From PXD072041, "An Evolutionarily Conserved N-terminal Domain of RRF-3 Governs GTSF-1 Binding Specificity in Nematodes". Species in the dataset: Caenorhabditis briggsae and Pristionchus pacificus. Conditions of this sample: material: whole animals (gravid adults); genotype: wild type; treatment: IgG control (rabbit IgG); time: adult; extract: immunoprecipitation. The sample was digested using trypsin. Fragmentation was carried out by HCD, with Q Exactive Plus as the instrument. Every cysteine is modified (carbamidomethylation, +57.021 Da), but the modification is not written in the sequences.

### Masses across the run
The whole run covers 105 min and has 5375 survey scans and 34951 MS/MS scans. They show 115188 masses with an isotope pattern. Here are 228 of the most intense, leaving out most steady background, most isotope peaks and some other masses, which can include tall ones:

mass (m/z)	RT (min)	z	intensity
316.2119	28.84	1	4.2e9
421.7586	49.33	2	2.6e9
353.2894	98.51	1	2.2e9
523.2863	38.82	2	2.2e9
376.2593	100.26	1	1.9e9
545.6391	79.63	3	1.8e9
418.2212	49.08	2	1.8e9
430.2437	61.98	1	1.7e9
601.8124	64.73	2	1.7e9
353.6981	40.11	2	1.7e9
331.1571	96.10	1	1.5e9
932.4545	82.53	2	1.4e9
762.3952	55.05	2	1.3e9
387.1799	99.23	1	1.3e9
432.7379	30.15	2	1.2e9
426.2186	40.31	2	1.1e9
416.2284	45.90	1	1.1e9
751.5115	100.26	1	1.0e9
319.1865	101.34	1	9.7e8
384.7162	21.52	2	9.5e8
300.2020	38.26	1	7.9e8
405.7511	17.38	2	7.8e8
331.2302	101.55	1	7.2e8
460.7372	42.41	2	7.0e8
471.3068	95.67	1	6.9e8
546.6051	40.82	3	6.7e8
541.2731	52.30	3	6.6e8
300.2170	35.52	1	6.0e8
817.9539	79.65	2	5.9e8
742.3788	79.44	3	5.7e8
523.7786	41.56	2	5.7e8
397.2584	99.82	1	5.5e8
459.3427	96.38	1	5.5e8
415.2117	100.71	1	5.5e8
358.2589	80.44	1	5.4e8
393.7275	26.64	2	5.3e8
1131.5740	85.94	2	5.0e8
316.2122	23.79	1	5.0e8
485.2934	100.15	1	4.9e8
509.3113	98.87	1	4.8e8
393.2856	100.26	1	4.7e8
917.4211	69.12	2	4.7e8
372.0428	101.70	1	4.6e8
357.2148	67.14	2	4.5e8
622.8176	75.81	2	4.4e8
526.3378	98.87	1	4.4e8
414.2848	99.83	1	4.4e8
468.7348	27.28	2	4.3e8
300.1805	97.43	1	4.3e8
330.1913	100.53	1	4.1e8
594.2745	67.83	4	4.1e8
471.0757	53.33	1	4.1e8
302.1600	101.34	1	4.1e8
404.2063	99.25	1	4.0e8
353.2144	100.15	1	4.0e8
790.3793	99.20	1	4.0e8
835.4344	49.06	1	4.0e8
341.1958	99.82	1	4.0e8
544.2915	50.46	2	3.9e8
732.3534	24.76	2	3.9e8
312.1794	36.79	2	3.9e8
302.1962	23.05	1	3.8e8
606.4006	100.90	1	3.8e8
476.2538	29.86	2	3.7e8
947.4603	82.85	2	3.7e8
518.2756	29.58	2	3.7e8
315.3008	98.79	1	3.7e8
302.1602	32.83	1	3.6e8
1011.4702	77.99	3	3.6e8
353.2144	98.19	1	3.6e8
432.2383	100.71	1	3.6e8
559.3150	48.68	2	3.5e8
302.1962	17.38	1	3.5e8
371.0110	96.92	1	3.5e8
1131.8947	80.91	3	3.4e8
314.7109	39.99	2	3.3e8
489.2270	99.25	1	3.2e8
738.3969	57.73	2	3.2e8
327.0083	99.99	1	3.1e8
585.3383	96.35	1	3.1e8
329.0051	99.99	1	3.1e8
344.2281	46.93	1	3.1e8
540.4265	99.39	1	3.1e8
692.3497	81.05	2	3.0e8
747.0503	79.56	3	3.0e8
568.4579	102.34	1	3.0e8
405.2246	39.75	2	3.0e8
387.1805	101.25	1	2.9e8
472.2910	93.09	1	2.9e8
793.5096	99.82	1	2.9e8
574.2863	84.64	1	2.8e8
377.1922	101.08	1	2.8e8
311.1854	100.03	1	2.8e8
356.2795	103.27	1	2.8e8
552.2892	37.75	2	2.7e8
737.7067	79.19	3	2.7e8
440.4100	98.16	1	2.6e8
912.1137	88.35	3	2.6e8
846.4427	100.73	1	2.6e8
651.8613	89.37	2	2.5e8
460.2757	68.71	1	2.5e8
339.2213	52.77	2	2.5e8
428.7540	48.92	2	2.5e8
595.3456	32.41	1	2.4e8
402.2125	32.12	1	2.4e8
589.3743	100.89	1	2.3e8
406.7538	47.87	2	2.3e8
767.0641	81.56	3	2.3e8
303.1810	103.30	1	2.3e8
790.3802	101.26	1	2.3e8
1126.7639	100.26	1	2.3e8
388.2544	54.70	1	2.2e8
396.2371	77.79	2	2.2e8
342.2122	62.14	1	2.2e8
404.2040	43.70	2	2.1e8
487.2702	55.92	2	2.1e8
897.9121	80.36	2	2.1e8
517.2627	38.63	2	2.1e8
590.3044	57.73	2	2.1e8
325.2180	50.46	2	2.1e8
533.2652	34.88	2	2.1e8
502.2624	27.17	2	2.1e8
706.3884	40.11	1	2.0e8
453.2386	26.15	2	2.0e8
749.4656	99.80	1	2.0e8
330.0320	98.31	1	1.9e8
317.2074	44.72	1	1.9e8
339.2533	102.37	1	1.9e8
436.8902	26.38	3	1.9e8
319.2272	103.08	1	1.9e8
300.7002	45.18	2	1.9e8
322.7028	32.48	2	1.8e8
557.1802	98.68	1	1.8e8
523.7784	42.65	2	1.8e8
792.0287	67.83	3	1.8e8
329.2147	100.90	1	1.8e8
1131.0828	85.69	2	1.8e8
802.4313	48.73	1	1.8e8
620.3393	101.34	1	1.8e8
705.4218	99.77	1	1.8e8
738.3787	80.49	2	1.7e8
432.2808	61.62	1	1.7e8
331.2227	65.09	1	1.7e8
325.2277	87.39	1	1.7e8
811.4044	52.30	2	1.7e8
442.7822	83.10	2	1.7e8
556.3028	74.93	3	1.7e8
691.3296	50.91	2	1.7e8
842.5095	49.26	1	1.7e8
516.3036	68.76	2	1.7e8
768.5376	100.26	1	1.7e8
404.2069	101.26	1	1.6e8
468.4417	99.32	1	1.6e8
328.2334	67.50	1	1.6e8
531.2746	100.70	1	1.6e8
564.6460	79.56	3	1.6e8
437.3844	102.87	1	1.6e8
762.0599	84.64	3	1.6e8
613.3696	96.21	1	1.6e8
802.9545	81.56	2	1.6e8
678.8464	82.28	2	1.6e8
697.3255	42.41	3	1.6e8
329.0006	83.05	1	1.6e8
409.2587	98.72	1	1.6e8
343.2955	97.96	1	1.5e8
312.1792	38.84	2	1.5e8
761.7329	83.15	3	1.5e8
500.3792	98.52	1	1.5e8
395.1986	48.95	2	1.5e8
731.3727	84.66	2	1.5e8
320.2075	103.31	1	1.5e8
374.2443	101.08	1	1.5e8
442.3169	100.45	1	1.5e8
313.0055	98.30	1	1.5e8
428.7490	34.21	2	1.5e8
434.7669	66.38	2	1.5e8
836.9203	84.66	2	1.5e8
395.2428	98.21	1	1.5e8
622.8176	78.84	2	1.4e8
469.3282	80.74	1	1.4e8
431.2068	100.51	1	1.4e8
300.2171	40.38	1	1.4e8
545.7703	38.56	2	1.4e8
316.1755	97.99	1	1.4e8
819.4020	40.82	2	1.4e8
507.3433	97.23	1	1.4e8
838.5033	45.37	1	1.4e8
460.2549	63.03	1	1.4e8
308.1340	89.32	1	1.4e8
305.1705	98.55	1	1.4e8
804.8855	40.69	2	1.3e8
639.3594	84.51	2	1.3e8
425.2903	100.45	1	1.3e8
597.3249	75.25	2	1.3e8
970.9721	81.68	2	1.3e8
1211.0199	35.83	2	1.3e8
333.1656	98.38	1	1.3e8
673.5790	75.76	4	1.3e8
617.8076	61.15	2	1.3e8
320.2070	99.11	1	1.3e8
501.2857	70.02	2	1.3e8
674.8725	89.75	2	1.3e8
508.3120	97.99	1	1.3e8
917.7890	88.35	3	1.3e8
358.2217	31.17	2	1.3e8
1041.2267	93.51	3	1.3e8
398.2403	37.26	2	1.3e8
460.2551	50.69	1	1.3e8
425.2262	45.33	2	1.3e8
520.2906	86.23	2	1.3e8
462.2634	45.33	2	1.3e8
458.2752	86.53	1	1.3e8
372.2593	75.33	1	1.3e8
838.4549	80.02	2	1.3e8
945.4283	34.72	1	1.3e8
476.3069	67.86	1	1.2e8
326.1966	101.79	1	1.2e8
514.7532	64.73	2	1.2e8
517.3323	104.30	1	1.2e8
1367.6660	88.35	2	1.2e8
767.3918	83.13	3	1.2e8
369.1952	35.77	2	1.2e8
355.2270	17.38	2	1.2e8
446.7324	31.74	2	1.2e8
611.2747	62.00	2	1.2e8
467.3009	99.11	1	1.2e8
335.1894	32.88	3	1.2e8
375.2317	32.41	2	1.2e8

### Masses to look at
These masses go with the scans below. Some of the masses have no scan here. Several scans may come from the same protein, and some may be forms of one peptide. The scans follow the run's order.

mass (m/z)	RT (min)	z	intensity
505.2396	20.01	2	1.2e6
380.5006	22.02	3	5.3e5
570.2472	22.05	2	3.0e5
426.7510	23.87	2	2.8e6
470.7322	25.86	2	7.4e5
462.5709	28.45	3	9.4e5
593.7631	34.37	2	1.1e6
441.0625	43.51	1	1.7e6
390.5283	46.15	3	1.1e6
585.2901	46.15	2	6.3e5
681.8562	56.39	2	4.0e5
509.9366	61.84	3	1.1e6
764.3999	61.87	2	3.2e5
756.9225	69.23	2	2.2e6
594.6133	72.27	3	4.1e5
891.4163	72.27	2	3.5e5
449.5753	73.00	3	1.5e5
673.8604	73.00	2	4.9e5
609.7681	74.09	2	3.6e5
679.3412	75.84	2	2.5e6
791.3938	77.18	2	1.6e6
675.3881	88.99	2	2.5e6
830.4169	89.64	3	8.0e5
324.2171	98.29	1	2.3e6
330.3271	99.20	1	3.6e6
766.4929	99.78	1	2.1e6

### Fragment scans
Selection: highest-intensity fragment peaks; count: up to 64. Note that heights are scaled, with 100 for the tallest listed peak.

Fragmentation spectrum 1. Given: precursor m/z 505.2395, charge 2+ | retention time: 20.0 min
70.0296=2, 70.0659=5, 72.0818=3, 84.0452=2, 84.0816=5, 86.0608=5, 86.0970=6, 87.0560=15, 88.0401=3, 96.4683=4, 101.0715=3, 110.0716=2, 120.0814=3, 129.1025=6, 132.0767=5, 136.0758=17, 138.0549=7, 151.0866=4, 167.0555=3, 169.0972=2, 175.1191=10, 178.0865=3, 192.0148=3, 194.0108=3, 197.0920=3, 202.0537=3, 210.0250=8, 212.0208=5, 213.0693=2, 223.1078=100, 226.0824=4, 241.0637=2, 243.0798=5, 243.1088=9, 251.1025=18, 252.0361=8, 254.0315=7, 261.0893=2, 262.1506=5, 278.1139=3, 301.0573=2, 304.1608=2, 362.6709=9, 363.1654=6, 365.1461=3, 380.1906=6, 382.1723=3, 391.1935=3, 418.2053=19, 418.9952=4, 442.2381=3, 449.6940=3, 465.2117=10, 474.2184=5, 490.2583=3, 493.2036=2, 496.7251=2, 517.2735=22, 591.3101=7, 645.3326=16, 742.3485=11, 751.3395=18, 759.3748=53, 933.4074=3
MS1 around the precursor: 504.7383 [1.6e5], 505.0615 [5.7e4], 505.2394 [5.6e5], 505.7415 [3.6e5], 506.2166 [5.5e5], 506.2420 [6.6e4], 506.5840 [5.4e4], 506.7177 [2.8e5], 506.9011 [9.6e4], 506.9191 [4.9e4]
Rank 1: SYNQVNER (prob. 0.99)
From: long-chain-fatty-acid--CoA ligase (WBGene00110235, A0A2A6D3E8, Pristionchus pacificus)
Peak identities: 175.1191 (y1); 304.1608 (y2); 418.2053 (y3); 517.2735 (y4); 645.3326 (y5); 759.3748 (y6); 380.1906 (y6^2); 251.1025 (b2); 365.1461 (b3); 493.2036 (b4); 742.3485 (y6-NH3); 223.1078 (a2); 465.2117 (a4); 496.7251 (precursor-NH3^2); 243.1088 (internal-NQ); 278.1139 (internal-YN); 72.0818 (Imm-V); 84.0452 (Imm-E-H2O); 87.0560 (Imm-N); 101.0715 (Imm-Q); 136.0758 (Imm-Y)

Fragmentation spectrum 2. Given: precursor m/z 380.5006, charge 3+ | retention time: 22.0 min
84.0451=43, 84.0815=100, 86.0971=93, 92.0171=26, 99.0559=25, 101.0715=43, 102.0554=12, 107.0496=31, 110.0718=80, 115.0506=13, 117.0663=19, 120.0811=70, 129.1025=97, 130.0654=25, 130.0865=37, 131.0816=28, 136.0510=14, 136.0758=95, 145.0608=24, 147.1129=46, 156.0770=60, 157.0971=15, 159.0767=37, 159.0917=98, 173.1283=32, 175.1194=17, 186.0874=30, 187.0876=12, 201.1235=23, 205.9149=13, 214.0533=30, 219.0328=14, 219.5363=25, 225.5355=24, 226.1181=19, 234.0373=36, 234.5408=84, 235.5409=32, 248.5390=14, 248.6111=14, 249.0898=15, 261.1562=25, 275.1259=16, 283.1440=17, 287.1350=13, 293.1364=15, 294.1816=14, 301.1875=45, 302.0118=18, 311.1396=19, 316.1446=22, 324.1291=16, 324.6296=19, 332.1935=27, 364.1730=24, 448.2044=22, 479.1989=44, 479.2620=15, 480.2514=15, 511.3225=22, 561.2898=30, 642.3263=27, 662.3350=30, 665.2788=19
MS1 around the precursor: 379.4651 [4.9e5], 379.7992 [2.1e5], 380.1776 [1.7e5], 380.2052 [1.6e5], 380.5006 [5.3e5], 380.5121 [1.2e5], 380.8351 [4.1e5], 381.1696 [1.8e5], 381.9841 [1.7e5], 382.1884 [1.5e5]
Rank 1: TGQTSWDAHH (prob. 0.99)
From: NADH dehydrogenase [ubiquinone] 1 beta subcomplex subunit 3 (WBGene00305196, A0A8R1V644, Pristionchus pacificus)
Peak identities: 156.0770 (y1); 293.1364 (y2); 364.1730 (y3); 479.1989 (y4); 665.2788 (y5); 159.0767 (b2); 287.1350 (b3); 275.1259 (y2-H2O); 131.0816 (a2); 324.1291 (internal-DAH); 84.0451 (Imm-Q-NH3); 101.0715 (Imm-Q); 110.0718 (Imm-H); 159.0917 (Imm-W)

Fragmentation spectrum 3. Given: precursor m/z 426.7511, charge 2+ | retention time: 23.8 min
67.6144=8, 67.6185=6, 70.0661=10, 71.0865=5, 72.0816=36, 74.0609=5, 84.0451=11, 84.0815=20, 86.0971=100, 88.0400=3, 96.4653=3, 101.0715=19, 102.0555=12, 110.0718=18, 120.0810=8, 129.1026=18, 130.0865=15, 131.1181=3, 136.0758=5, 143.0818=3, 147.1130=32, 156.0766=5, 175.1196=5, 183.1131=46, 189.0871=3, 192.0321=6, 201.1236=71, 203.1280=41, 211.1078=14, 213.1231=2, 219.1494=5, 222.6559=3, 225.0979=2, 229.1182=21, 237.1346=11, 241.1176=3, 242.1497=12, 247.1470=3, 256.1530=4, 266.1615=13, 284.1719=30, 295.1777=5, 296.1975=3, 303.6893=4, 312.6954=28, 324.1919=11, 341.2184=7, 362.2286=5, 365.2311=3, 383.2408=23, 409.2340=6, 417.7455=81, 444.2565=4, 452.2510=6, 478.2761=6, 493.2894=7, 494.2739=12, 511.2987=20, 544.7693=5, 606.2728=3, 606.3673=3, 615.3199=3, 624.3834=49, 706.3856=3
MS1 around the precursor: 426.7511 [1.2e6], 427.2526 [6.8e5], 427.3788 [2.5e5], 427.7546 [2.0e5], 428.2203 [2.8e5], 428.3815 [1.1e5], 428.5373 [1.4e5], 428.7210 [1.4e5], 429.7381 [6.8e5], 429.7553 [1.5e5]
Rank 1: EVLQVHK (prob. 0.99)
From: long-chain-fatty-acid--CoA ligase (WBGene00110235, A0A2A6D3E8, Pristionchus pacificus)
Peak identities: 147.1130 (y1); 284.1719 (y2); 383.2408 (y3); 511.2987 (y4); 256.1530 (y4^2); 624.3834 (y5); 312.6954 (y5^2); 362.2286 (y6^2); 229.1182 (b2); 706.3856 (b6); 129.1026 (y1-H2O); 130.0865 (y1-NH3); 266.1615 (y2-H2O); 365.2311 (y3-H2O); 493.2894 (y4-H2O); 494.2739 (y4-NH3); 211.1078 (b2-H2O); 324.1919 (b3-H2O); 452.2510 (b4-H2O); 102.0555 (a1); 201.1236 (a2); 417.7455 (precursor-H2O^2); 237.1346 (internal-VH); 242.1497 (internal-LQ); 341.2184 (internal-VLQ); 478.2761 (internal-LQVH); 72.0816 (Imm-V); 84.0451 (Imm-E-H2O); 84.0815 (Imm-K-NH3); 86.0971 (Imm-L/I); 101.0715 (Imm-Q); 110.0718 (Imm-H)

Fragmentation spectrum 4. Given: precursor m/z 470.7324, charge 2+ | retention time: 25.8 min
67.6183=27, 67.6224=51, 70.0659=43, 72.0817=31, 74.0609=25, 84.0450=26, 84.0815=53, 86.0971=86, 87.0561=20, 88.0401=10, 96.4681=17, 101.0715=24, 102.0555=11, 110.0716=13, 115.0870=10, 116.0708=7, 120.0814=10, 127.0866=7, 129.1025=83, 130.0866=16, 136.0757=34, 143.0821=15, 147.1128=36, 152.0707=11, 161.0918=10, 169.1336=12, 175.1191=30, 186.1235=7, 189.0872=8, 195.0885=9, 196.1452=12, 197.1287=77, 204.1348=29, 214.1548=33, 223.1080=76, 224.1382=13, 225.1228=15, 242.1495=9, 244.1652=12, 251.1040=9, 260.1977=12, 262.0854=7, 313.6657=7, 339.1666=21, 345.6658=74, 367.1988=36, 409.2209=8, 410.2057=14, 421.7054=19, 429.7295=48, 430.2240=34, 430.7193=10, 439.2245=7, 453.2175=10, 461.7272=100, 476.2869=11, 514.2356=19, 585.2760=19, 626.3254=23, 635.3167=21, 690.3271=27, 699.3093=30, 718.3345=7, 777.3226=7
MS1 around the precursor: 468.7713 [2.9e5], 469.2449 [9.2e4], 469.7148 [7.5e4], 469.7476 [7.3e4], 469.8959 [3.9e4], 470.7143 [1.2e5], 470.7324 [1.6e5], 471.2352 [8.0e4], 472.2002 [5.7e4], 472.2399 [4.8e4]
Rank 1: QLNAM[+15.9949]YGK (prob. 0.99)
From: long-chain-fatty-acid--CoA ligase (WBGene00110235, A0A2A6D3E8, Pristionchus pacificus)
Peak identities: 147.1128 (y1); 204.1348 (y2); 367.1988 (y3); 514.2356 (y4); 585.2760 (y5); 699.3093 (y6); 242.1495 (b2); 129.1025 (y1-H2O); 130.0866 (y1-NH3); 186.1235 (y2-H2O); 635.3167 (y6-CH4SO); 224.1382 (b2-H2O); 225.1228 (b2-NH3); 339.1666 (b3-NH3); 409.2209 (b4-H2O); 410.2057 (b4-NH3); 777.3226 (b7-NH3); 101.0715 (a1); 214.1548 (a2); 461.7272 (precursor-H2O^2); 84.0450 (Imm-Q-NH3); 84.0815 (Imm-K-NH3); 86.0971 (Imm-L/I); 87.0561 (Imm-N); 136.0757 (Imm-Y)

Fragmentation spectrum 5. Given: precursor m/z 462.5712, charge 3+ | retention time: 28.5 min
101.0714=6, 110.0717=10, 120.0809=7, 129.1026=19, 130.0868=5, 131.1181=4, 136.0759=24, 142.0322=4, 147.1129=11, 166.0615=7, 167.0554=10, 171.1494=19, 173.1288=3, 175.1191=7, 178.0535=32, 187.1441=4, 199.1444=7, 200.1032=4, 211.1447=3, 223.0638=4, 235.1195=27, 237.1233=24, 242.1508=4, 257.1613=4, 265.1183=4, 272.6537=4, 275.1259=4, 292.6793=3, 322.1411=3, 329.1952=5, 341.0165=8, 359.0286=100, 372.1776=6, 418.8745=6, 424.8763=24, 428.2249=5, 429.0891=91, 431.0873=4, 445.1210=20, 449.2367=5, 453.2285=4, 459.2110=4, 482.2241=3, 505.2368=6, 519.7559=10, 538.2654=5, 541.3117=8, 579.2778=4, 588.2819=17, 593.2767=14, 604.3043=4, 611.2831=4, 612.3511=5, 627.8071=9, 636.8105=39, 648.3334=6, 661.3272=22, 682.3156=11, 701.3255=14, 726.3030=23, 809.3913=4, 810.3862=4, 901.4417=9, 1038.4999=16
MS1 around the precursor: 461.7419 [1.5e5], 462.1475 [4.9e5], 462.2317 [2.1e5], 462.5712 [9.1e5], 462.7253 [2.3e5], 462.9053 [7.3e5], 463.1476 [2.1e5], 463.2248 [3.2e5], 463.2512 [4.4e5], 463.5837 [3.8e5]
Rank 1: IPHHSIYNNYK (prob. 0.99)
From: NADH dehydrogenase [ubiquinone] 1 beta subcomplex subunit 3 (WBGene00305196, A0A8R1V644, Pristionchus pacificus)
Peak identities: 147.1129 (y1); 538.2654 (y4); 701.3255 (y5); 901.4417 (y7); 1038.4999 (y8); 519.7559 (y8^2); 588.2819 (y9^2); 636.8105 (y10^2); 424.8763 (y10^3); 211.1447 (b2); 129.1026 (y1-H2O); 130.0868 (y1-NH3); 579.2778 (y9-H2O^2); 627.8071 (y10-H2O^2); 372.1776 (internal-PHH); 459.2110 (internal-PHHS); 110.0717 (Imm-H); 136.0759 (Imm-Y)

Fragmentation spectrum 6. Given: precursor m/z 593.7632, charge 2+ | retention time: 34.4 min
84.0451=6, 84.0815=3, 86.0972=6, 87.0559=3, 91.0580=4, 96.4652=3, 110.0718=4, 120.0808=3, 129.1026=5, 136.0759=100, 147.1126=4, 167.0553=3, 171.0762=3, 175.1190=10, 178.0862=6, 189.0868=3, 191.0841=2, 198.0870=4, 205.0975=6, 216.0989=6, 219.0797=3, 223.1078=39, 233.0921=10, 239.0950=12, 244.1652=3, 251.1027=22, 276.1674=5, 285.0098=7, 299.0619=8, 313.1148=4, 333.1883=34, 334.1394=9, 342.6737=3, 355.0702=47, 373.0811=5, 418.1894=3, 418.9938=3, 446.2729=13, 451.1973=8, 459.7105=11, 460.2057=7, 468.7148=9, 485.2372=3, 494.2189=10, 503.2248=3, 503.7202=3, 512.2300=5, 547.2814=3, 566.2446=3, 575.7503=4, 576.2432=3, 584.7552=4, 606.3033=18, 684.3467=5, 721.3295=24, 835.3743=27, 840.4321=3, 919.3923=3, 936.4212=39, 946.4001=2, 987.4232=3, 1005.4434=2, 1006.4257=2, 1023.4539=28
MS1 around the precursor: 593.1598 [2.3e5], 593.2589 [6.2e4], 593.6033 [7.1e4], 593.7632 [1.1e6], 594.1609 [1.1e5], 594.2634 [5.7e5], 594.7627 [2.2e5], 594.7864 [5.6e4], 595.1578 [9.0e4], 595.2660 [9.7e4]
Rank 1: YSTNDCLGTR (prob. 0.99)
From: long-chain-fatty-acid--CoA ligase (WBGene00110235, A0A2A6D3E8, Pristionchus pacificus)
Peak identities: 175.1190 (y1); 276.1674 (y2); 333.1883 (y3); 446.2729 (y4); 606.3033 (y5); 721.3295 (y6); 835.3743 (y7); 418.1894 (y7^2); 936.4212 (y8); 468.7148 (y8^2); 1023.4539 (y9); 512.2300 (y9^2); 251.1027 (b2); 919.3923 (y8-NH3); 459.7105 (y8-H2O^2); 460.2057 (y8-NH3^2); 1005.4434 (y9-H2O); 1006.4257 (y9-NH3); 503.2248 (y9-H2O^2); 503.7202 (y9-NH3^2); 233.0921 (b2-H2O); 334.1394 (b3-H2O); 223.1078 (a2); 584.7552 (precursor-H2O^2); 171.0762 (internal-ST-H2O); 189.0868 (internal-ST); 198.0870 (internal-TN-H2O); 216.0989 (internal-TN); 86.0972 (Imm-L/I); 87.0559 (Imm-N); 136.0759 (Imm-Y)

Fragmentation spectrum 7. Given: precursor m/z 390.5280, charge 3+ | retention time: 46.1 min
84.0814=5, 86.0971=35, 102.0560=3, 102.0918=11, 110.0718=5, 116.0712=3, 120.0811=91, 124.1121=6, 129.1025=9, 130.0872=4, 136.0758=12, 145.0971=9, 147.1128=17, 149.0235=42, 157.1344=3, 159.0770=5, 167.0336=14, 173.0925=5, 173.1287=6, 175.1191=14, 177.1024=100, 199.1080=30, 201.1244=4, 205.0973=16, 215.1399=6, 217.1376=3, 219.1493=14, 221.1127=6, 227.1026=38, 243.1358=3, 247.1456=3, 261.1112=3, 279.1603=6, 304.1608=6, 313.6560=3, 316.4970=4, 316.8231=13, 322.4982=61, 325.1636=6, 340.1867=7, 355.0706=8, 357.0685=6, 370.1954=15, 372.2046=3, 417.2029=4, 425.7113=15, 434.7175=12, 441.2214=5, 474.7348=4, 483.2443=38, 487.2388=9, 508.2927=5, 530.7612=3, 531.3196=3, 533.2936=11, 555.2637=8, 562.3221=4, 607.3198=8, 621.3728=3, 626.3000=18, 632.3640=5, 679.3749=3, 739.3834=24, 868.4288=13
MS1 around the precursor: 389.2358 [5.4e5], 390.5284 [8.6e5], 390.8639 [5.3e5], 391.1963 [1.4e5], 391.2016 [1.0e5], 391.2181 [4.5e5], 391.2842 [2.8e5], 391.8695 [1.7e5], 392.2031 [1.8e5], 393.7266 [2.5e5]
Rank 1: GFPELANHER (prob. 0.99)
From: NADH dehydrogenase [ubiquinone] 1 beta subcomplex subunit 3 (WBGene00305196, A0A8R1V644, Pristionchus pacificus)
Peak identities: 175.1191 (y1); 304.1608 (y2); 441.2214 (y3); 221.1127 (y3^2); 555.2637 (y4); 626.3000 (y5); 313.6560 (y5^2); 739.3834 (y6); 370.1954 (y6^2); 868.4288 (y7); 434.7175 (y7^2); 483.2443 (y8^2); 322.4982 (y8^3); 205.0973 (b2); 425.7113 (y7-H2O^2); 474.7348 (y8-NH3^2); 177.1024 (a2); 199.1080 (internal-PE-CO); 215.1399 (internal-EL-CO); 227.1026 (internal-PE); 243.1358 (internal-EL); 340.1867 (internal-PEL); 86.0971 (Imm-L/I); 102.0560 (Imm-E); 110.0718 (Imm-H); 120.0811 (Imm-F)

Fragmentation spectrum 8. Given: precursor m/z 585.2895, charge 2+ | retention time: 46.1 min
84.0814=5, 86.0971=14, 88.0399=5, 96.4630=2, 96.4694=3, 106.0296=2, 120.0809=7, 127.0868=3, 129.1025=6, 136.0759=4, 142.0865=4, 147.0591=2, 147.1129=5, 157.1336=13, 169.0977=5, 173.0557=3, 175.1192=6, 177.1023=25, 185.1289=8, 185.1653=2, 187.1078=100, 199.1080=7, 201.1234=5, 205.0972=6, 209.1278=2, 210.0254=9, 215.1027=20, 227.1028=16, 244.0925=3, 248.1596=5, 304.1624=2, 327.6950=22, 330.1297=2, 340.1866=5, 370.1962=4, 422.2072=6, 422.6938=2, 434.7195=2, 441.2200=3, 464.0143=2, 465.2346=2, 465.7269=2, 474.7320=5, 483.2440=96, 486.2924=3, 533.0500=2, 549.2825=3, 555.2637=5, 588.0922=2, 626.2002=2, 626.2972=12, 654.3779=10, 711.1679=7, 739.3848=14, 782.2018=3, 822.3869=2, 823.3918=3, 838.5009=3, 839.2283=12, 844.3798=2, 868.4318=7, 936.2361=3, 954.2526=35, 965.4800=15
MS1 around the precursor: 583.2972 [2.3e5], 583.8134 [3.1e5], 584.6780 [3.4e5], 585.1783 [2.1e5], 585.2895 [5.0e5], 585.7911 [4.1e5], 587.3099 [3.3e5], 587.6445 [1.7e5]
The same neutral mass as scan 7, at another charge and at about the same time. Shared peaks include that scan's y3, y4, y5, y6, y6^2, y7, y7^2 and y8^2.
Rank 1: GFPELANHER (prob. 0.99)
From: NADH dehydrogenase [ubiquinone] 1 beta subcomplex subunit 3 (WBGene00305196, A0A8R1V644, Pristionchus pacificus)
Peak identities: 175.1192 (y1); 304.1624 (y2); 441.2200 (y3); 555.2637 (y4); 626.2972 (y5); 739.3848 (y6); 370.1962 (y6^2); 868.4318 (y7); 434.7195 (y7^2); 965.4800 (y8); 483.2440 (y8^2); 205.0972 (b2); 474.7320 (y8-NH3^2); 177.1023 (a2); 340.1866 (internal-PEL); 86.0971 (Imm-L/I); 120.0809 (Imm-F)

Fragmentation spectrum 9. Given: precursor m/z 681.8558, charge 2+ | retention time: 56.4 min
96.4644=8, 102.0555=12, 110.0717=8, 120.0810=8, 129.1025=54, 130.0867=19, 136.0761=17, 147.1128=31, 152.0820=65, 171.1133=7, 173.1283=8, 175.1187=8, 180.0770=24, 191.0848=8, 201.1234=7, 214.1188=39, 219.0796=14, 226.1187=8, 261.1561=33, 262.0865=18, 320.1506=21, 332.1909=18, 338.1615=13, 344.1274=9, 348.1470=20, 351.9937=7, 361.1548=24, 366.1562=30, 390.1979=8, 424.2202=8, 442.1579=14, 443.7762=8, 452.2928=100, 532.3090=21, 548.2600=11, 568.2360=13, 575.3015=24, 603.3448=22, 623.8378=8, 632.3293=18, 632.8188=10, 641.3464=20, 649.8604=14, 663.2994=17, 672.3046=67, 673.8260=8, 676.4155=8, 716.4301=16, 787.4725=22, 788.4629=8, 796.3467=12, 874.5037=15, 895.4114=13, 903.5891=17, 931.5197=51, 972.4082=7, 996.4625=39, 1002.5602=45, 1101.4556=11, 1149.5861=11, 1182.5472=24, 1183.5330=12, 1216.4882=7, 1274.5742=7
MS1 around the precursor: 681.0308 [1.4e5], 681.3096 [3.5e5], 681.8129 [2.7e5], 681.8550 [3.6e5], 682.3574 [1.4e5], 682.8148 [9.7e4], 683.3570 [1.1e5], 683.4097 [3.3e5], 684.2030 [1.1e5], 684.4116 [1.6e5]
Rank 1: VNM[+15.9949]AGSALASLGQK (prob. 0.99)
From: long-chain-fatty-acid--CoA ligase (WBGene00110235, A0A2A6D3E8, Pristionchus pacificus)
Peak identities: 147.1128 (y1); 332.1909 (y3); 532.3090 (y5); 603.3448 (y6); 716.4301 (y7); 787.4725 (y8); 874.5037 (y9); 931.5197 (y10); 1002.5602 (y11); 1149.5861 (y12); 575.3015 (y12^2); 632.3293 (y13^2); 214.1188 (b2); 361.1548 (b3); 129.1025 (y1-H2O); 130.0867 (y1-NH3); 344.1274 (b3-NH3); 649.8604 (precursor-CH4SO^2)

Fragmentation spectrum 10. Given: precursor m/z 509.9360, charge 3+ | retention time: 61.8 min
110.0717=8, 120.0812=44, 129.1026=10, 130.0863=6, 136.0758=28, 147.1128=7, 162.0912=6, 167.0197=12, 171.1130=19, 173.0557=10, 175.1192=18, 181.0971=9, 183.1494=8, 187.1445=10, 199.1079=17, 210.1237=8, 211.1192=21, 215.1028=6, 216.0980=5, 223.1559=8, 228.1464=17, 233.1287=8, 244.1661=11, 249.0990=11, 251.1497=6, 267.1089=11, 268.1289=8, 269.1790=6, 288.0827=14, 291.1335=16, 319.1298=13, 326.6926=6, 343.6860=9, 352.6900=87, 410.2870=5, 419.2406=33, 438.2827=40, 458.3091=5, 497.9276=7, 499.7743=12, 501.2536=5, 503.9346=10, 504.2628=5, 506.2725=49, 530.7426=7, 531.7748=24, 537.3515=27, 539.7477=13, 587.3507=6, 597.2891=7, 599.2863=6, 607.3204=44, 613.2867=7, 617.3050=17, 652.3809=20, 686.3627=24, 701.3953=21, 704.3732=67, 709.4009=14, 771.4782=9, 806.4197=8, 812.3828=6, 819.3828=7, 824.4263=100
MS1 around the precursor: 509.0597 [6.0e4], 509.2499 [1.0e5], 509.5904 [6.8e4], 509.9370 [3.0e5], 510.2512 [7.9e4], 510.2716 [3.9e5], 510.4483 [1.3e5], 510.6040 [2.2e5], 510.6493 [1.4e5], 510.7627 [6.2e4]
Rank 1: ARPIVDGDPTSPFR (prob. 0.99)
From: long-chain-fatty-acid--CoA ligase (WBGene00110235, A0A2A6D3E8, Pristionchus pacificus)
Peak identities: 175.1192 (y1); 419.2406 (y3); 210.1237 (y3^2); 506.2725 (y4); 607.3204 (y5); 704.3732 (y6); 352.6900 (y6^2); 228.1464 (b2); 438.2827 (b4); 537.3515 (b5); 269.1790 (b5^2); 652.3809 (b6); 326.6926 (b6^2); 709.4009 (b7); 824.4263 (b8); 686.3627 (y6-H2O); 343.6860 (y6-H2O^2); 211.1192 (b2-NH3); 806.4197 (b8-H2O); 410.2870 (a4); 503.9346 (precursor-H2O^3); 504.2628 (precursor-NH3^3); 171.1130 (internal-PT-CO); 173.0557 (internal-DG); 181.0971 (internal-PT-H2O); 199.1079 (internal-PT); 215.1028 (internal-VD); 288.0827 (internal-DGD); 597.2891 (internal-PIVDGD); 120.0812 (Imm-F)

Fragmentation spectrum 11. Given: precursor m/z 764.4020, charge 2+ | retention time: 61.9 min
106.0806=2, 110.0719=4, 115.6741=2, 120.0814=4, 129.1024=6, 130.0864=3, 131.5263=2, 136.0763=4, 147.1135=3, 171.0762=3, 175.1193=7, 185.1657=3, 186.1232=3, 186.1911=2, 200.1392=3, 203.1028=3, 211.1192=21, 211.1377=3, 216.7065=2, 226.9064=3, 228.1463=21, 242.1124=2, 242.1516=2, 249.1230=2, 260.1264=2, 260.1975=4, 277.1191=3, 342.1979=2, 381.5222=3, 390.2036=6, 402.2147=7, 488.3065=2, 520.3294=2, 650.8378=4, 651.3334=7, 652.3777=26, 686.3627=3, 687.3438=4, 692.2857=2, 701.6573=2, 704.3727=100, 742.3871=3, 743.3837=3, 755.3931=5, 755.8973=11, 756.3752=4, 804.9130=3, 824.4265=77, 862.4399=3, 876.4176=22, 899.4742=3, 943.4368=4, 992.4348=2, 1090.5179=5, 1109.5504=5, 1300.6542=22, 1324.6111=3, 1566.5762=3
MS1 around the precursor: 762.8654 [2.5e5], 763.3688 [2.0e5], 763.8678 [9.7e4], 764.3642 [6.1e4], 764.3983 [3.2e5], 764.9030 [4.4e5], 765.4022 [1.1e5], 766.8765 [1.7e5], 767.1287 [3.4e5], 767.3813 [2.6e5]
Same neutral mass as scan 10, in a different charge state and at about the same time. Shared peaks include scan 10's b2, b6, b8, y1 and y6.
Rank 1: ARPIVDGDPTSPFR (prob. 0.90)
From: long-chain-fatty-acid--CoA ligase (WBGene00110235, A0A2A6D3E8, Pristionchus pacificus)
Peak identities: 175.1193 (y1); 704.3727 (y6); 876.4176 (y8); 1090.5179 (y10); 1300.6542 (y12); 228.1463 (b2); 652.3777 (b6); 824.4265 (b8); 1109.5504 (b11); 402.2147 (y3-NH3); 686.3627 (y6-H2O); 687.3438 (y6-NH3); 211.1192 (b2-NH3); 520.3294 (b5-NH3); 755.3931 (precursor-H2O^2); 120.0814 (Imm-F)

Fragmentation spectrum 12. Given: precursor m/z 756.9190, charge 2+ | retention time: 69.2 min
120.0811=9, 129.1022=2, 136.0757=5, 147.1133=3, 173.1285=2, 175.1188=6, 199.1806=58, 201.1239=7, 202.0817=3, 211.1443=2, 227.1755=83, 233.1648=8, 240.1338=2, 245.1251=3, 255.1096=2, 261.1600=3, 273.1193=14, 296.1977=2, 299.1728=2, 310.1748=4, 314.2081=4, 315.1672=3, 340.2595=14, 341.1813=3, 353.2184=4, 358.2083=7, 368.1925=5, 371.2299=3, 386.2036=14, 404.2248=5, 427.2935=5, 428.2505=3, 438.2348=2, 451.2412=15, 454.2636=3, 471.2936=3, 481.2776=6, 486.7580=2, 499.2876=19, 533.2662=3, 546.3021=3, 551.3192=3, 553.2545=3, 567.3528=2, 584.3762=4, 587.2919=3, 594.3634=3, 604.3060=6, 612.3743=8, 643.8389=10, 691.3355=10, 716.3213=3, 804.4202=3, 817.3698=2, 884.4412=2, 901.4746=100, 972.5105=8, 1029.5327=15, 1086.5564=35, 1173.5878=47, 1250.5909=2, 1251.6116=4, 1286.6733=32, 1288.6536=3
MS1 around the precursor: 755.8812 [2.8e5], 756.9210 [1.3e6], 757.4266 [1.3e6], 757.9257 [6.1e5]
Rank 1: IILSGGAPLSAETQR (prob. 0.90)
From: long-chain-fatty-acid--CoA ligase (WBGene00110235, A0A2A6D3E8, Pristionchus pacificus)
Peak identities: 175.1188 (y1); 404.2248 (y3); 533.2662 (y4); 604.3060 (y5); 691.3355 (y6); 804.4202 (y7); 901.4746 (y8); 451.2412 (y8^2); 972.5105 (y9); 486.7580 (y9^2); 1029.5327 (y10); 1086.5564 (y11); 1173.5878 (y12); 587.2919 (y12^2); 1286.6733 (y13); 643.8389 (y13^2); 227.1755 (b2); 340.2595 (b3); 427.2935 (b4); 612.3743 (b7); 884.4412 (y8-NH3); 594.3634 (b7-H2O); 199.1806 (a2); 584.3762 (a7); 173.1285 (internal-LS-CO); 201.1239 (internal-LS); 202.0817 (internal-SGG); 211.1443 (internal-PL); 273.1193 (internal-SGGA); 296.1977 (internal-ILS-H2O); 314.2081 (internal-ILS); 315.1672 (internal-LSGG); 371.2299 (internal-ILSG)

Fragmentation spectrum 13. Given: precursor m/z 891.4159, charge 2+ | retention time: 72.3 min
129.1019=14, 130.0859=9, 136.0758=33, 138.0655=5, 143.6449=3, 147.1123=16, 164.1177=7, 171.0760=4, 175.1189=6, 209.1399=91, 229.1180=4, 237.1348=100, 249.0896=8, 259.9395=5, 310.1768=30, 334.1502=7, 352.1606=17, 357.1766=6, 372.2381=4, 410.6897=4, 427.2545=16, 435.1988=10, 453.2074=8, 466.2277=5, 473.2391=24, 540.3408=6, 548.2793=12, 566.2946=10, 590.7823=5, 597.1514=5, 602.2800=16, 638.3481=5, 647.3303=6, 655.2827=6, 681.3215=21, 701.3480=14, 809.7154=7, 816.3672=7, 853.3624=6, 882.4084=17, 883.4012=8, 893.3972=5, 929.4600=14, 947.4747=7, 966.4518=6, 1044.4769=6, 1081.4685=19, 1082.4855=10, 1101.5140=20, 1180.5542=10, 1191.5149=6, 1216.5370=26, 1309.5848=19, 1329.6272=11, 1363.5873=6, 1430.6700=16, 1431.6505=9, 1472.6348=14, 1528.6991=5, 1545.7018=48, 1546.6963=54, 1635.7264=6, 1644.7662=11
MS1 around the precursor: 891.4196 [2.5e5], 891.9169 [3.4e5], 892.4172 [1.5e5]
Rank 1: HVDTIDGDLDVEYYK (prob. 0.99)
From: long-chain-fatty-acid--CoA ligase (WBGene00110235, A0A2A6D3E8, Pristionchus pacificus)
Peak identities: 147.1123 (y1); 310.1768 (y2); 473.2391 (y3); 602.2800 (y4); 701.3480 (y5); 816.3672 (y6); 929.4600 (y7); 1044.4769 (y8); 1101.5140 (y9); 1216.5370 (y10); 1329.6272 (y11); 1430.6700 (y12); 1545.7018 (y13); 1644.7662 (y14); 237.1348 (b2); 352.1606 (b3); 453.2074 (b4); 566.2946 (b5); 681.3215 (b6); 853.3624 (b8); 966.4518 (b9); 1081.4685 (b10); 1180.5542 (b11); 590.7823 (b11^2); 1309.5848 (b12); 1472.6348 (b13); 1635.7264 (b14); 129.1019 (y1-H2O); 130.0859 (y1-NH3); 334.1502 (b3-H2O); 435.1988 (b4-H2O); 548.2793 (b5-H2O); 209.1399 (a2); 882.4084 (precursor-H2O^2); 229.1180 (internal-ID); 136.0758 (Imm-Y); 1546.6963 (y13 iso1)

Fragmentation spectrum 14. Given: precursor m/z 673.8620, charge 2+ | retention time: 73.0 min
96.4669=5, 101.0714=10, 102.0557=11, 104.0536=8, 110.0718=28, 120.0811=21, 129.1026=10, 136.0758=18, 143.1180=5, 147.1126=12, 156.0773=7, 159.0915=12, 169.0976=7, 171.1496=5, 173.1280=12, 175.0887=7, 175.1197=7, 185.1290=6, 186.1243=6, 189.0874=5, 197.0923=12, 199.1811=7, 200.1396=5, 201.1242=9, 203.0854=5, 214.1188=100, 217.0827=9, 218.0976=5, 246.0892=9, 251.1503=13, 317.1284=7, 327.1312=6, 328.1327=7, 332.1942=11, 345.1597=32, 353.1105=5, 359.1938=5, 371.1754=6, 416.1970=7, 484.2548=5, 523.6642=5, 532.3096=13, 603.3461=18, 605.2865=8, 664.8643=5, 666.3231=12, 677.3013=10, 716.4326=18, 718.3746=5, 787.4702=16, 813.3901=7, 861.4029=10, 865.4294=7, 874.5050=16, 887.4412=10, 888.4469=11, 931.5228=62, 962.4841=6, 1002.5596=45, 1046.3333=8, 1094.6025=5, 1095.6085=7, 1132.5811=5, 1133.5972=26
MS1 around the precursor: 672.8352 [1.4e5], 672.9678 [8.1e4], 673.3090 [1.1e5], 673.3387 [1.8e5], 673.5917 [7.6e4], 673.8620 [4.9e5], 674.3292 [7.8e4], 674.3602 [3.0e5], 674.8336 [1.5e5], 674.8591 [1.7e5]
Relative to scan 9, the neutral mass is about 15.99 Da lighter. Shared peaks include scan 9's y3, y5, y6, y7, y8, y9, y10 and y11. Shifted by that mass: scan 9's b3 to 345.1597, y12 to 1133.5972.
Rank 1: VNMAGSALASLGQK (prob. 0.99)
From: long-chain-fatty-acid--CoA ligase (WBGene00110235, A0A2A6D3E8, Pristionchus pacificus)
Peak identities: 147.1126 (y1); 332.1942 (y3); 532.3096 (y5); 603.3461 (y6); 716.4326 (y7); 787.4702 (y8); 874.5050 (y9); 931.5228 (y10); 1002.5596 (y11); 1133.5972 (y12); 214.1188 (b2); 345.1597 (b3); 416.1970 (b4); 129.1026 (y1-H2O); 197.0923 (b2-NH3); 328.1327 (b3-NH3); 186.1243 (a2); 173.1280 (internal-SL-CO); 175.0887 (internal-MA-CO); 185.1290 (internal-AL); 201.1242 (internal-SL); 203.0854 (internal-MA); 218.0976 (internal-NM-CO); 246.0892 (internal-NM); 317.1284 (internal-NMA); 101.0714 (Imm-Q); 104.0536 (Imm-M)

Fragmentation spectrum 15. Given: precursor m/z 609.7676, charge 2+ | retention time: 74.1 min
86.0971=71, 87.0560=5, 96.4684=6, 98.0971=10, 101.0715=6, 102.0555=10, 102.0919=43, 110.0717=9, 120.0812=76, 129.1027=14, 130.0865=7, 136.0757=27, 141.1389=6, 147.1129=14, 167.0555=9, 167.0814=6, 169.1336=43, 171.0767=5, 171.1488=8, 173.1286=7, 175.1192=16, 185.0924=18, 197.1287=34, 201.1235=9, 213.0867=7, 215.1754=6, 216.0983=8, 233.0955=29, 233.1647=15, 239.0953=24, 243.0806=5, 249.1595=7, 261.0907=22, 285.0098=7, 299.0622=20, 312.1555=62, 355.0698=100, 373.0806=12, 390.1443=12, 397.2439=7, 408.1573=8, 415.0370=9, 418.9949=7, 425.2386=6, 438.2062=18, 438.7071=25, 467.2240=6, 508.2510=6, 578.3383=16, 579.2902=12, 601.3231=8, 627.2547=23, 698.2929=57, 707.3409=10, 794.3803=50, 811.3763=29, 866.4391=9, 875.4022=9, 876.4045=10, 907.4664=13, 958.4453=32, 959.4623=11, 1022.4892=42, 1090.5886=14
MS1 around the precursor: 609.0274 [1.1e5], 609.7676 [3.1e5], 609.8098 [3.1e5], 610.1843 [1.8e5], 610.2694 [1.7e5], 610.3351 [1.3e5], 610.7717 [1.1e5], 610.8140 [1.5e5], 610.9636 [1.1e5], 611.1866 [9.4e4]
Rank 1: EMFLACYER (prob. 0.99)
From: long-chain-fatty-acid--CoA ligase (WBGene00110235, A0A2A6D3E8, Pristionchus pacificus)
Peak identities: 175.1192 (y1); 467.2240 (y3); 627.2547 (y4); 698.2929 (y5); 811.3763 (y6); 958.4453 (y7); 261.0907 (b2); 408.1573 (b3); 243.0806 (b2-H2O); 390.1443 (b3-H2O); 102.0555 (a1); 233.0955 (a2); 86.0971 (Imm-L/I); 120.0812 (Imm-F); 136.0757 (Imm-Y)

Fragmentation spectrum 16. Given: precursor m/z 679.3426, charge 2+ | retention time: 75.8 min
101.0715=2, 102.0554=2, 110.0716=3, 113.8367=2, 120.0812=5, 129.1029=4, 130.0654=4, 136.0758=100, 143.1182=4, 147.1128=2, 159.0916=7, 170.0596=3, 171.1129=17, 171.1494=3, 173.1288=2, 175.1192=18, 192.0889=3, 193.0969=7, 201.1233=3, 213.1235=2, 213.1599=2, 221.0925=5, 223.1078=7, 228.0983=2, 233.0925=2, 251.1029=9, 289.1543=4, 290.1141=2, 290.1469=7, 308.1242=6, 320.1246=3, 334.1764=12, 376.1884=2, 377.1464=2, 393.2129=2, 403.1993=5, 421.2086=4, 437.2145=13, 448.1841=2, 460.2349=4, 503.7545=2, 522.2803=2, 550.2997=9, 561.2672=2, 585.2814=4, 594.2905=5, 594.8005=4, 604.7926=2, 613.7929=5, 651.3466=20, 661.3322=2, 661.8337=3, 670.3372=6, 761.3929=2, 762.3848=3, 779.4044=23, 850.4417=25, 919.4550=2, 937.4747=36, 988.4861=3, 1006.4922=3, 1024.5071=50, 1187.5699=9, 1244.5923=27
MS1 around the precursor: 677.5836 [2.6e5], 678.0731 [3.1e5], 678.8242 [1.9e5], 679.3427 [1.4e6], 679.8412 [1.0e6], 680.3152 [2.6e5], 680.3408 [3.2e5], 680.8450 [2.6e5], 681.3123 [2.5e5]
Rank 1: IGYSSAQTLFDR (prob. 0.99)
From: long-chain-fatty-acid--CoA ligase (WBGene00110235, A0A2A6D3E8, Pristionchus pacificus)
Peak identities: 175.1192 (y1); 290.1469 (y2); 437.2145 (y3); 550.2997 (y4); 651.3466 (y5); 779.4044 (y6); 850.4417 (y7); 937.4747 (y8); 1024.5071 (y9); 1187.5699 (y10); 594.2905 (y10^2); 1244.5923 (y11); 171.1129 (b2); 334.1764 (b3); 421.2086 (b4); 761.3929 (y6-H2O); 762.3848 (y6-NH3); 460.2349 (y8-H2O^2); 1006.4922 (y9-H2O); 503.7545 (y9-H2O^2); 585.2814 (y10-H2O^2); 613.7929 (y11-H2O^2); 403.1993 (b4-H2O); 561.2672 (b6-H2O); 143.1182 (a2); 393.2129 (a4); 670.3372 (precursor-H2O^2); 193.0969 (internal-GY-CO); 221.0925 (internal-GY); 223.1078 (internal-YS-CO); 233.0925 (internal-YS-H2O); 251.1029 (internal-YS); 290.1141 (internal-GYS-H2O); 308.1242 (internal-GYS); 376.1884 (internal-LFD); 101.0715 (Imm-Q); 120.0812 (Imm-F); 136.0758 (Imm-Y)

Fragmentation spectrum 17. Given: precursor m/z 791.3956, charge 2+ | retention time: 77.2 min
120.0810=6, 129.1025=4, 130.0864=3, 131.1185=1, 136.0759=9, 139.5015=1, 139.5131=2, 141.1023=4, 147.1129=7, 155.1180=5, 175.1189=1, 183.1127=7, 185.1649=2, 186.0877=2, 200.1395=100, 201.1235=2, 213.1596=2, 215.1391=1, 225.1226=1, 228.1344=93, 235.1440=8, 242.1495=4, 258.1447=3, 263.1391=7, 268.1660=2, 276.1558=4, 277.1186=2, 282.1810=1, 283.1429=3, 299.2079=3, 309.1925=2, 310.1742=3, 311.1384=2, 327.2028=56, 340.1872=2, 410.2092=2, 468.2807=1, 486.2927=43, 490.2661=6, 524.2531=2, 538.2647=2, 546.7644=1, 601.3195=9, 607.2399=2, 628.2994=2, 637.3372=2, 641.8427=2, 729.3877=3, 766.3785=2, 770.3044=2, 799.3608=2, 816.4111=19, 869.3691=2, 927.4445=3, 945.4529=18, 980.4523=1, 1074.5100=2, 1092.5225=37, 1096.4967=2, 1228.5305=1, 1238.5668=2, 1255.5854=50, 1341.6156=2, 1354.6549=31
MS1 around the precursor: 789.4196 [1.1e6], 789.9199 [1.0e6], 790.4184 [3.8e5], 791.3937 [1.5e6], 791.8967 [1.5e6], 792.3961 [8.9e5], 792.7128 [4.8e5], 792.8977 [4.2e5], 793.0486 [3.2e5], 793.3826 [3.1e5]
Rank 1: NIVYFESQDPIEK (prob. 0.99)
From: long-chain-fatty-acid--CoA ligase (WBGene00110235, A0A2A6D3E8, Pristionchus pacificus)
Peak identities: 147.1129 (y1); 276.1558 (y2); 486.2927 (y4); 601.3195 (y5); 816.4111 (y7); 945.4529 (y8); 1092.5225 (y9); 546.7644 (y9^2); 1255.5854 (y10); 628.2994 (y10^2); 1354.6549 (y11); 228.1344 (b2); 327.2028 (b3); 490.2661 (b4); 637.3372 (b5); 766.3785 (b6); 1096.4967 (b9); 129.1025 (y1-H2O); 130.0864 (y1-NH3); 258.1447 (y2-H2O); 468.2807 (y4-H2O); 927.4445 (y8-H2O); 1074.5100 (y9-H2O); 1238.5668 (y10-NH3); 309.1925 (b3-H2O); 310.1742 (b3-NH3); 200.1395 (a2); 299.2079 (a3); 185.1649 (internal-IV-CO); 213.1596 (internal-IV); 235.1440 (internal-VY-CO); 263.1391 (internal-VY); 277.1186 (internal-FE); 283.1429 (internal-YF-CO); 311.1384 (internal-YF); 340.1872 (internal-PIE); 410.2092 (internal-VYF); 120.0810 (Imm-F); 136.0759 (Imm-Y)

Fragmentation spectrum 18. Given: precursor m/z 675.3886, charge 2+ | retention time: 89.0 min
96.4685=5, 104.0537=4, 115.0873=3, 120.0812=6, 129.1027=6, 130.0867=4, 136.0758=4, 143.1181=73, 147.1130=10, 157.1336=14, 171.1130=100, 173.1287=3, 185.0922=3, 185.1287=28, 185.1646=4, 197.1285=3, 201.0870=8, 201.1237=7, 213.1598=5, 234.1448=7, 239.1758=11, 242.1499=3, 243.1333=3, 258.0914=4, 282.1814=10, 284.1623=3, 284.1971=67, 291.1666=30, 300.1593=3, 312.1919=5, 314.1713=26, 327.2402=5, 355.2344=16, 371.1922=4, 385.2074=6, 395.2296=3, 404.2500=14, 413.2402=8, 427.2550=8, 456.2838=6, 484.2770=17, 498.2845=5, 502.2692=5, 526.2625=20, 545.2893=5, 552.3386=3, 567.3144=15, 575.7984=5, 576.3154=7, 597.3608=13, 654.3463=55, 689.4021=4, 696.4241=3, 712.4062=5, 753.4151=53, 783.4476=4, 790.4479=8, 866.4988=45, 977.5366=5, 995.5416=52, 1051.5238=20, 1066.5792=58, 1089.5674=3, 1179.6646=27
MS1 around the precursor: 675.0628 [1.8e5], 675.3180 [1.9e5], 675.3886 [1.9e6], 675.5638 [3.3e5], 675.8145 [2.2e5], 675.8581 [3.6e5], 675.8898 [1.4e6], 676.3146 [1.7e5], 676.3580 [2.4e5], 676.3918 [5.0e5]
Rank 1: AVLAELVSYIGSK (prob. 0.99)
From: long-chain-fatty-acid--CoA ligase (WBGene00110235, A0A2A6D3E8, Pristionchus pacificus)
Peak identities: 147.1130 (y1); 234.1448 (y2); 291.1666 (y3); 404.2500 (y4); 567.3144 (y5); 654.3463 (y6); 753.4151 (y7); 866.4988 (y8); 995.5416 (y9); 1066.5792 (y10); 1179.6646 (y11); 171.1130 (b2); 284.1971 (b3); 355.2344 (b4); 484.2770 (b5); 597.3608 (b6); 696.4241 (b7); 129.1027 (y1-H2O); 130.0867 (y1-NH3); 977.5366 (y9-H2O); 143.1181 (a2); 327.2402 (a4); 456.2838 (a5); 157.1336 (internal-LA-CO); 185.1287 (internal-LA); 185.1646 (internal-VL-CO); 201.0870 (internal-AE); 213.1598 (internal-VL); 243.1333 (internal-EL); 314.1713 (internal-LAE); 413.2402 (internal-VLAE); 427.2550 (internal-LAEL); 136.0758 (Imm-Y)

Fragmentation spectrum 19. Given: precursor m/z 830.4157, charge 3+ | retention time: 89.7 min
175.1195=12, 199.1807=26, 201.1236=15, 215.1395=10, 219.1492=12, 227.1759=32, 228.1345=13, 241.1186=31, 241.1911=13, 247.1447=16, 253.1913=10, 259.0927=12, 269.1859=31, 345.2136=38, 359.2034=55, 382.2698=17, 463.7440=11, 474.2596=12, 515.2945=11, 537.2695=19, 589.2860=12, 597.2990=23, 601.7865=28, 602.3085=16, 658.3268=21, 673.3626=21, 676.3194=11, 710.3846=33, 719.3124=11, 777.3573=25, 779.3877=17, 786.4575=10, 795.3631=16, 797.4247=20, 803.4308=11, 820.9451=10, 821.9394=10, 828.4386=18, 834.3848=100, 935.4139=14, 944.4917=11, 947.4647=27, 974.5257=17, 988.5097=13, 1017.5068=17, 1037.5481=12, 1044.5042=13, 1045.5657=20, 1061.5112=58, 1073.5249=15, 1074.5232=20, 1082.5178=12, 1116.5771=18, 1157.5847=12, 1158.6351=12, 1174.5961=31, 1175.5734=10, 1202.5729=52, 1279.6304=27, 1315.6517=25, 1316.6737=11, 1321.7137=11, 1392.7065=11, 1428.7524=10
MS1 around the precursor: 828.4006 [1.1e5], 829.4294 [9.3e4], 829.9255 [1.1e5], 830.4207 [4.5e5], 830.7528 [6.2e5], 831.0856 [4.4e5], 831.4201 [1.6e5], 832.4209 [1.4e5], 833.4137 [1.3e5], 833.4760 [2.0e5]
Rank 1: HSTATVLSFEELLNLGTSDEPTK (prob. 0.99)
From: long-chain-fatty-acid--CoA ligase (WBGene00110235, A0A2A6D3E8, Pristionchus pacificus)
Peak identities: 345.2136 (y3); 474.2596 (y4); 589.2860 (y5); 676.3194 (y6); 777.3573 (y7); 834.3848 (y8); 947.4647 (y9); 1061.5112 (y10); 1174.5961 (y11); 597.2990 (b6); 710.3846 (b7); 797.4247 (b8); 944.4917 (b9); 1073.5249 (b10); 537.2695 (b10^2); 1202.5729 (b11); 601.7865 (b11^2); 1315.6517 (b12); 658.3268 (b12^2); 1428.7524 (b13); 828.4386 (b15^2); 1044.5042 (y10-NH3); 1157.5847 (y11-NH3); 463.7440 (b9-H2O^2); 199.1807 (internal-LL-CO); 201.1236 (internal-TV); 227.1759 (internal-LL); 228.1345 (internal-LN); 259.0927 (internal-EE); 1074.5232 (b10 iso1)

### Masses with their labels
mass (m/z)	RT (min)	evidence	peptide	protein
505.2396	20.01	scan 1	SYNQVNER	long-chain-fatty-acid--CoA ligase (A0A2A6D3E8)
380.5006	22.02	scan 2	TGQTSWDAHH	NADH dehydrogenase [ubiquinone] 1 beta subcomplex subunit 3 (A0A8R1V644)
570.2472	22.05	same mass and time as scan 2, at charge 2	TGQTSWDAHH	NADH dehydrogenase [ubiquinone] 1 beta subcomplex subunit 3 (A0A8R1V644)
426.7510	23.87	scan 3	EVLQVHK	long-chain-fatty-acid--CoA ligase (A0A2A6D3E8)
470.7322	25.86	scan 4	QLNAM[+15.9949]YGK	long-chain-fatty-acid--CoA ligase (A0A2A6D3E8)
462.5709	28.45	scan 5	IPHHSIYNNYK	NADH dehydrogenase [ubiquinone] 1 beta subcomplex subunit 3 (A0A8R1V644)
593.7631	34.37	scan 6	YSTNDCLGTR	long-chain-fatty-acid--CoA ligase (A0A2A6D3E8)
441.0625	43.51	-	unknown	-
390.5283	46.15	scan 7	GFPELANHER	NADH dehydrogenase [ubiquinone] 1 beta subcomplex subunit 3 (A0A8R1V644)
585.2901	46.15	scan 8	GFPELANHER	NADH dehydrogenase [ubiquinone] 1 beta subcomplex subunit 3 (A0A8R1V644)
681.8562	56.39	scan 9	VNM[+15.9949]AGSALASLGQK	long-chain-fatty-acid--CoA ligase (A0A2A6D3E8)
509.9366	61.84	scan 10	ARPIVDGDPTSPFR	long-chain-fatty-acid--CoA ligase (A0A2A6D3E8)
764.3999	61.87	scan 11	ARPIVDGDPTSPFR	long-chain-fatty-acid--CoA ligase (A0A2A6D3E8)
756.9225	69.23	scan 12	IILSGGAPLSAETQR	long-chain-fatty-acid--CoA ligase (A0A2A6D3E8)
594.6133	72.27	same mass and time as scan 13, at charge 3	HVDTIDGDLDVEYYK	long-chain-fatty-acid--CoA ligase (A0A2A6D3E8)
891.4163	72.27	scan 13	HVDTIDGDLDVEYYK	long-chain-fatty-acid--CoA ligase (A0A2A6D3E8)
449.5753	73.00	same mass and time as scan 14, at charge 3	VNMAGSALASLGQK	long-chain-fatty-acid--CoA ligase (A0A2A6D3E8)
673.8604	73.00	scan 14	VNMAGSALASLGQK	long-chain-fatty-acid--CoA ligase (A0A2A6D3E8)
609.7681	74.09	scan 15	EMFLACYER	long-chain-fatty-acid--CoA ligase (A0A2A6D3E8)
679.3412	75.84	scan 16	IGYSSAQTLFDR	long-chain-fatty-acid--CoA ligase (A0A2A6D3E8)
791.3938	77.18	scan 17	NIVYFESQDPIEK	long-chain-fatty-acid--CoA ligase (A0A2A6D3E8)
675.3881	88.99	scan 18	AVLAELVSYIGSK	long-chain-fatty-acid--CoA ligase (A0A2A6D3E8)
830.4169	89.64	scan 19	HSTATVLSFEELLNLGTSDEPTK	long-chain-fatty-acid--CoA ligase (A0A2A6D3E8)
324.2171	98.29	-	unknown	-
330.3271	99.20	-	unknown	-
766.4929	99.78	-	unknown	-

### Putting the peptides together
- Scans 1, 3, 4, 6, 9, 10, 11, 12, 13, 14, 15, 16, 17, 18 and 19: 13 peptides of long-chain-fatty-acid--CoA ligase (WBGene00110235, A0A2A6D3E8, Pristionchus pacificus). These scans cover residues 62-90, 106-122, 143-164, 239-251, 258-280, 355-366, 413-421, 453-467, 662-674 and 716-723 of its 724 residues.
- Scans 2, 5, 7 and 8: 3 peptides of NADH dehydrogenase [ubiquinone] 1 beta subcomplex subunit 3 (WBGene00305196, A0A8R1V644, Pristionchus pacificus). These scans cover residues 11-31 and 94-103 of its 103 residues.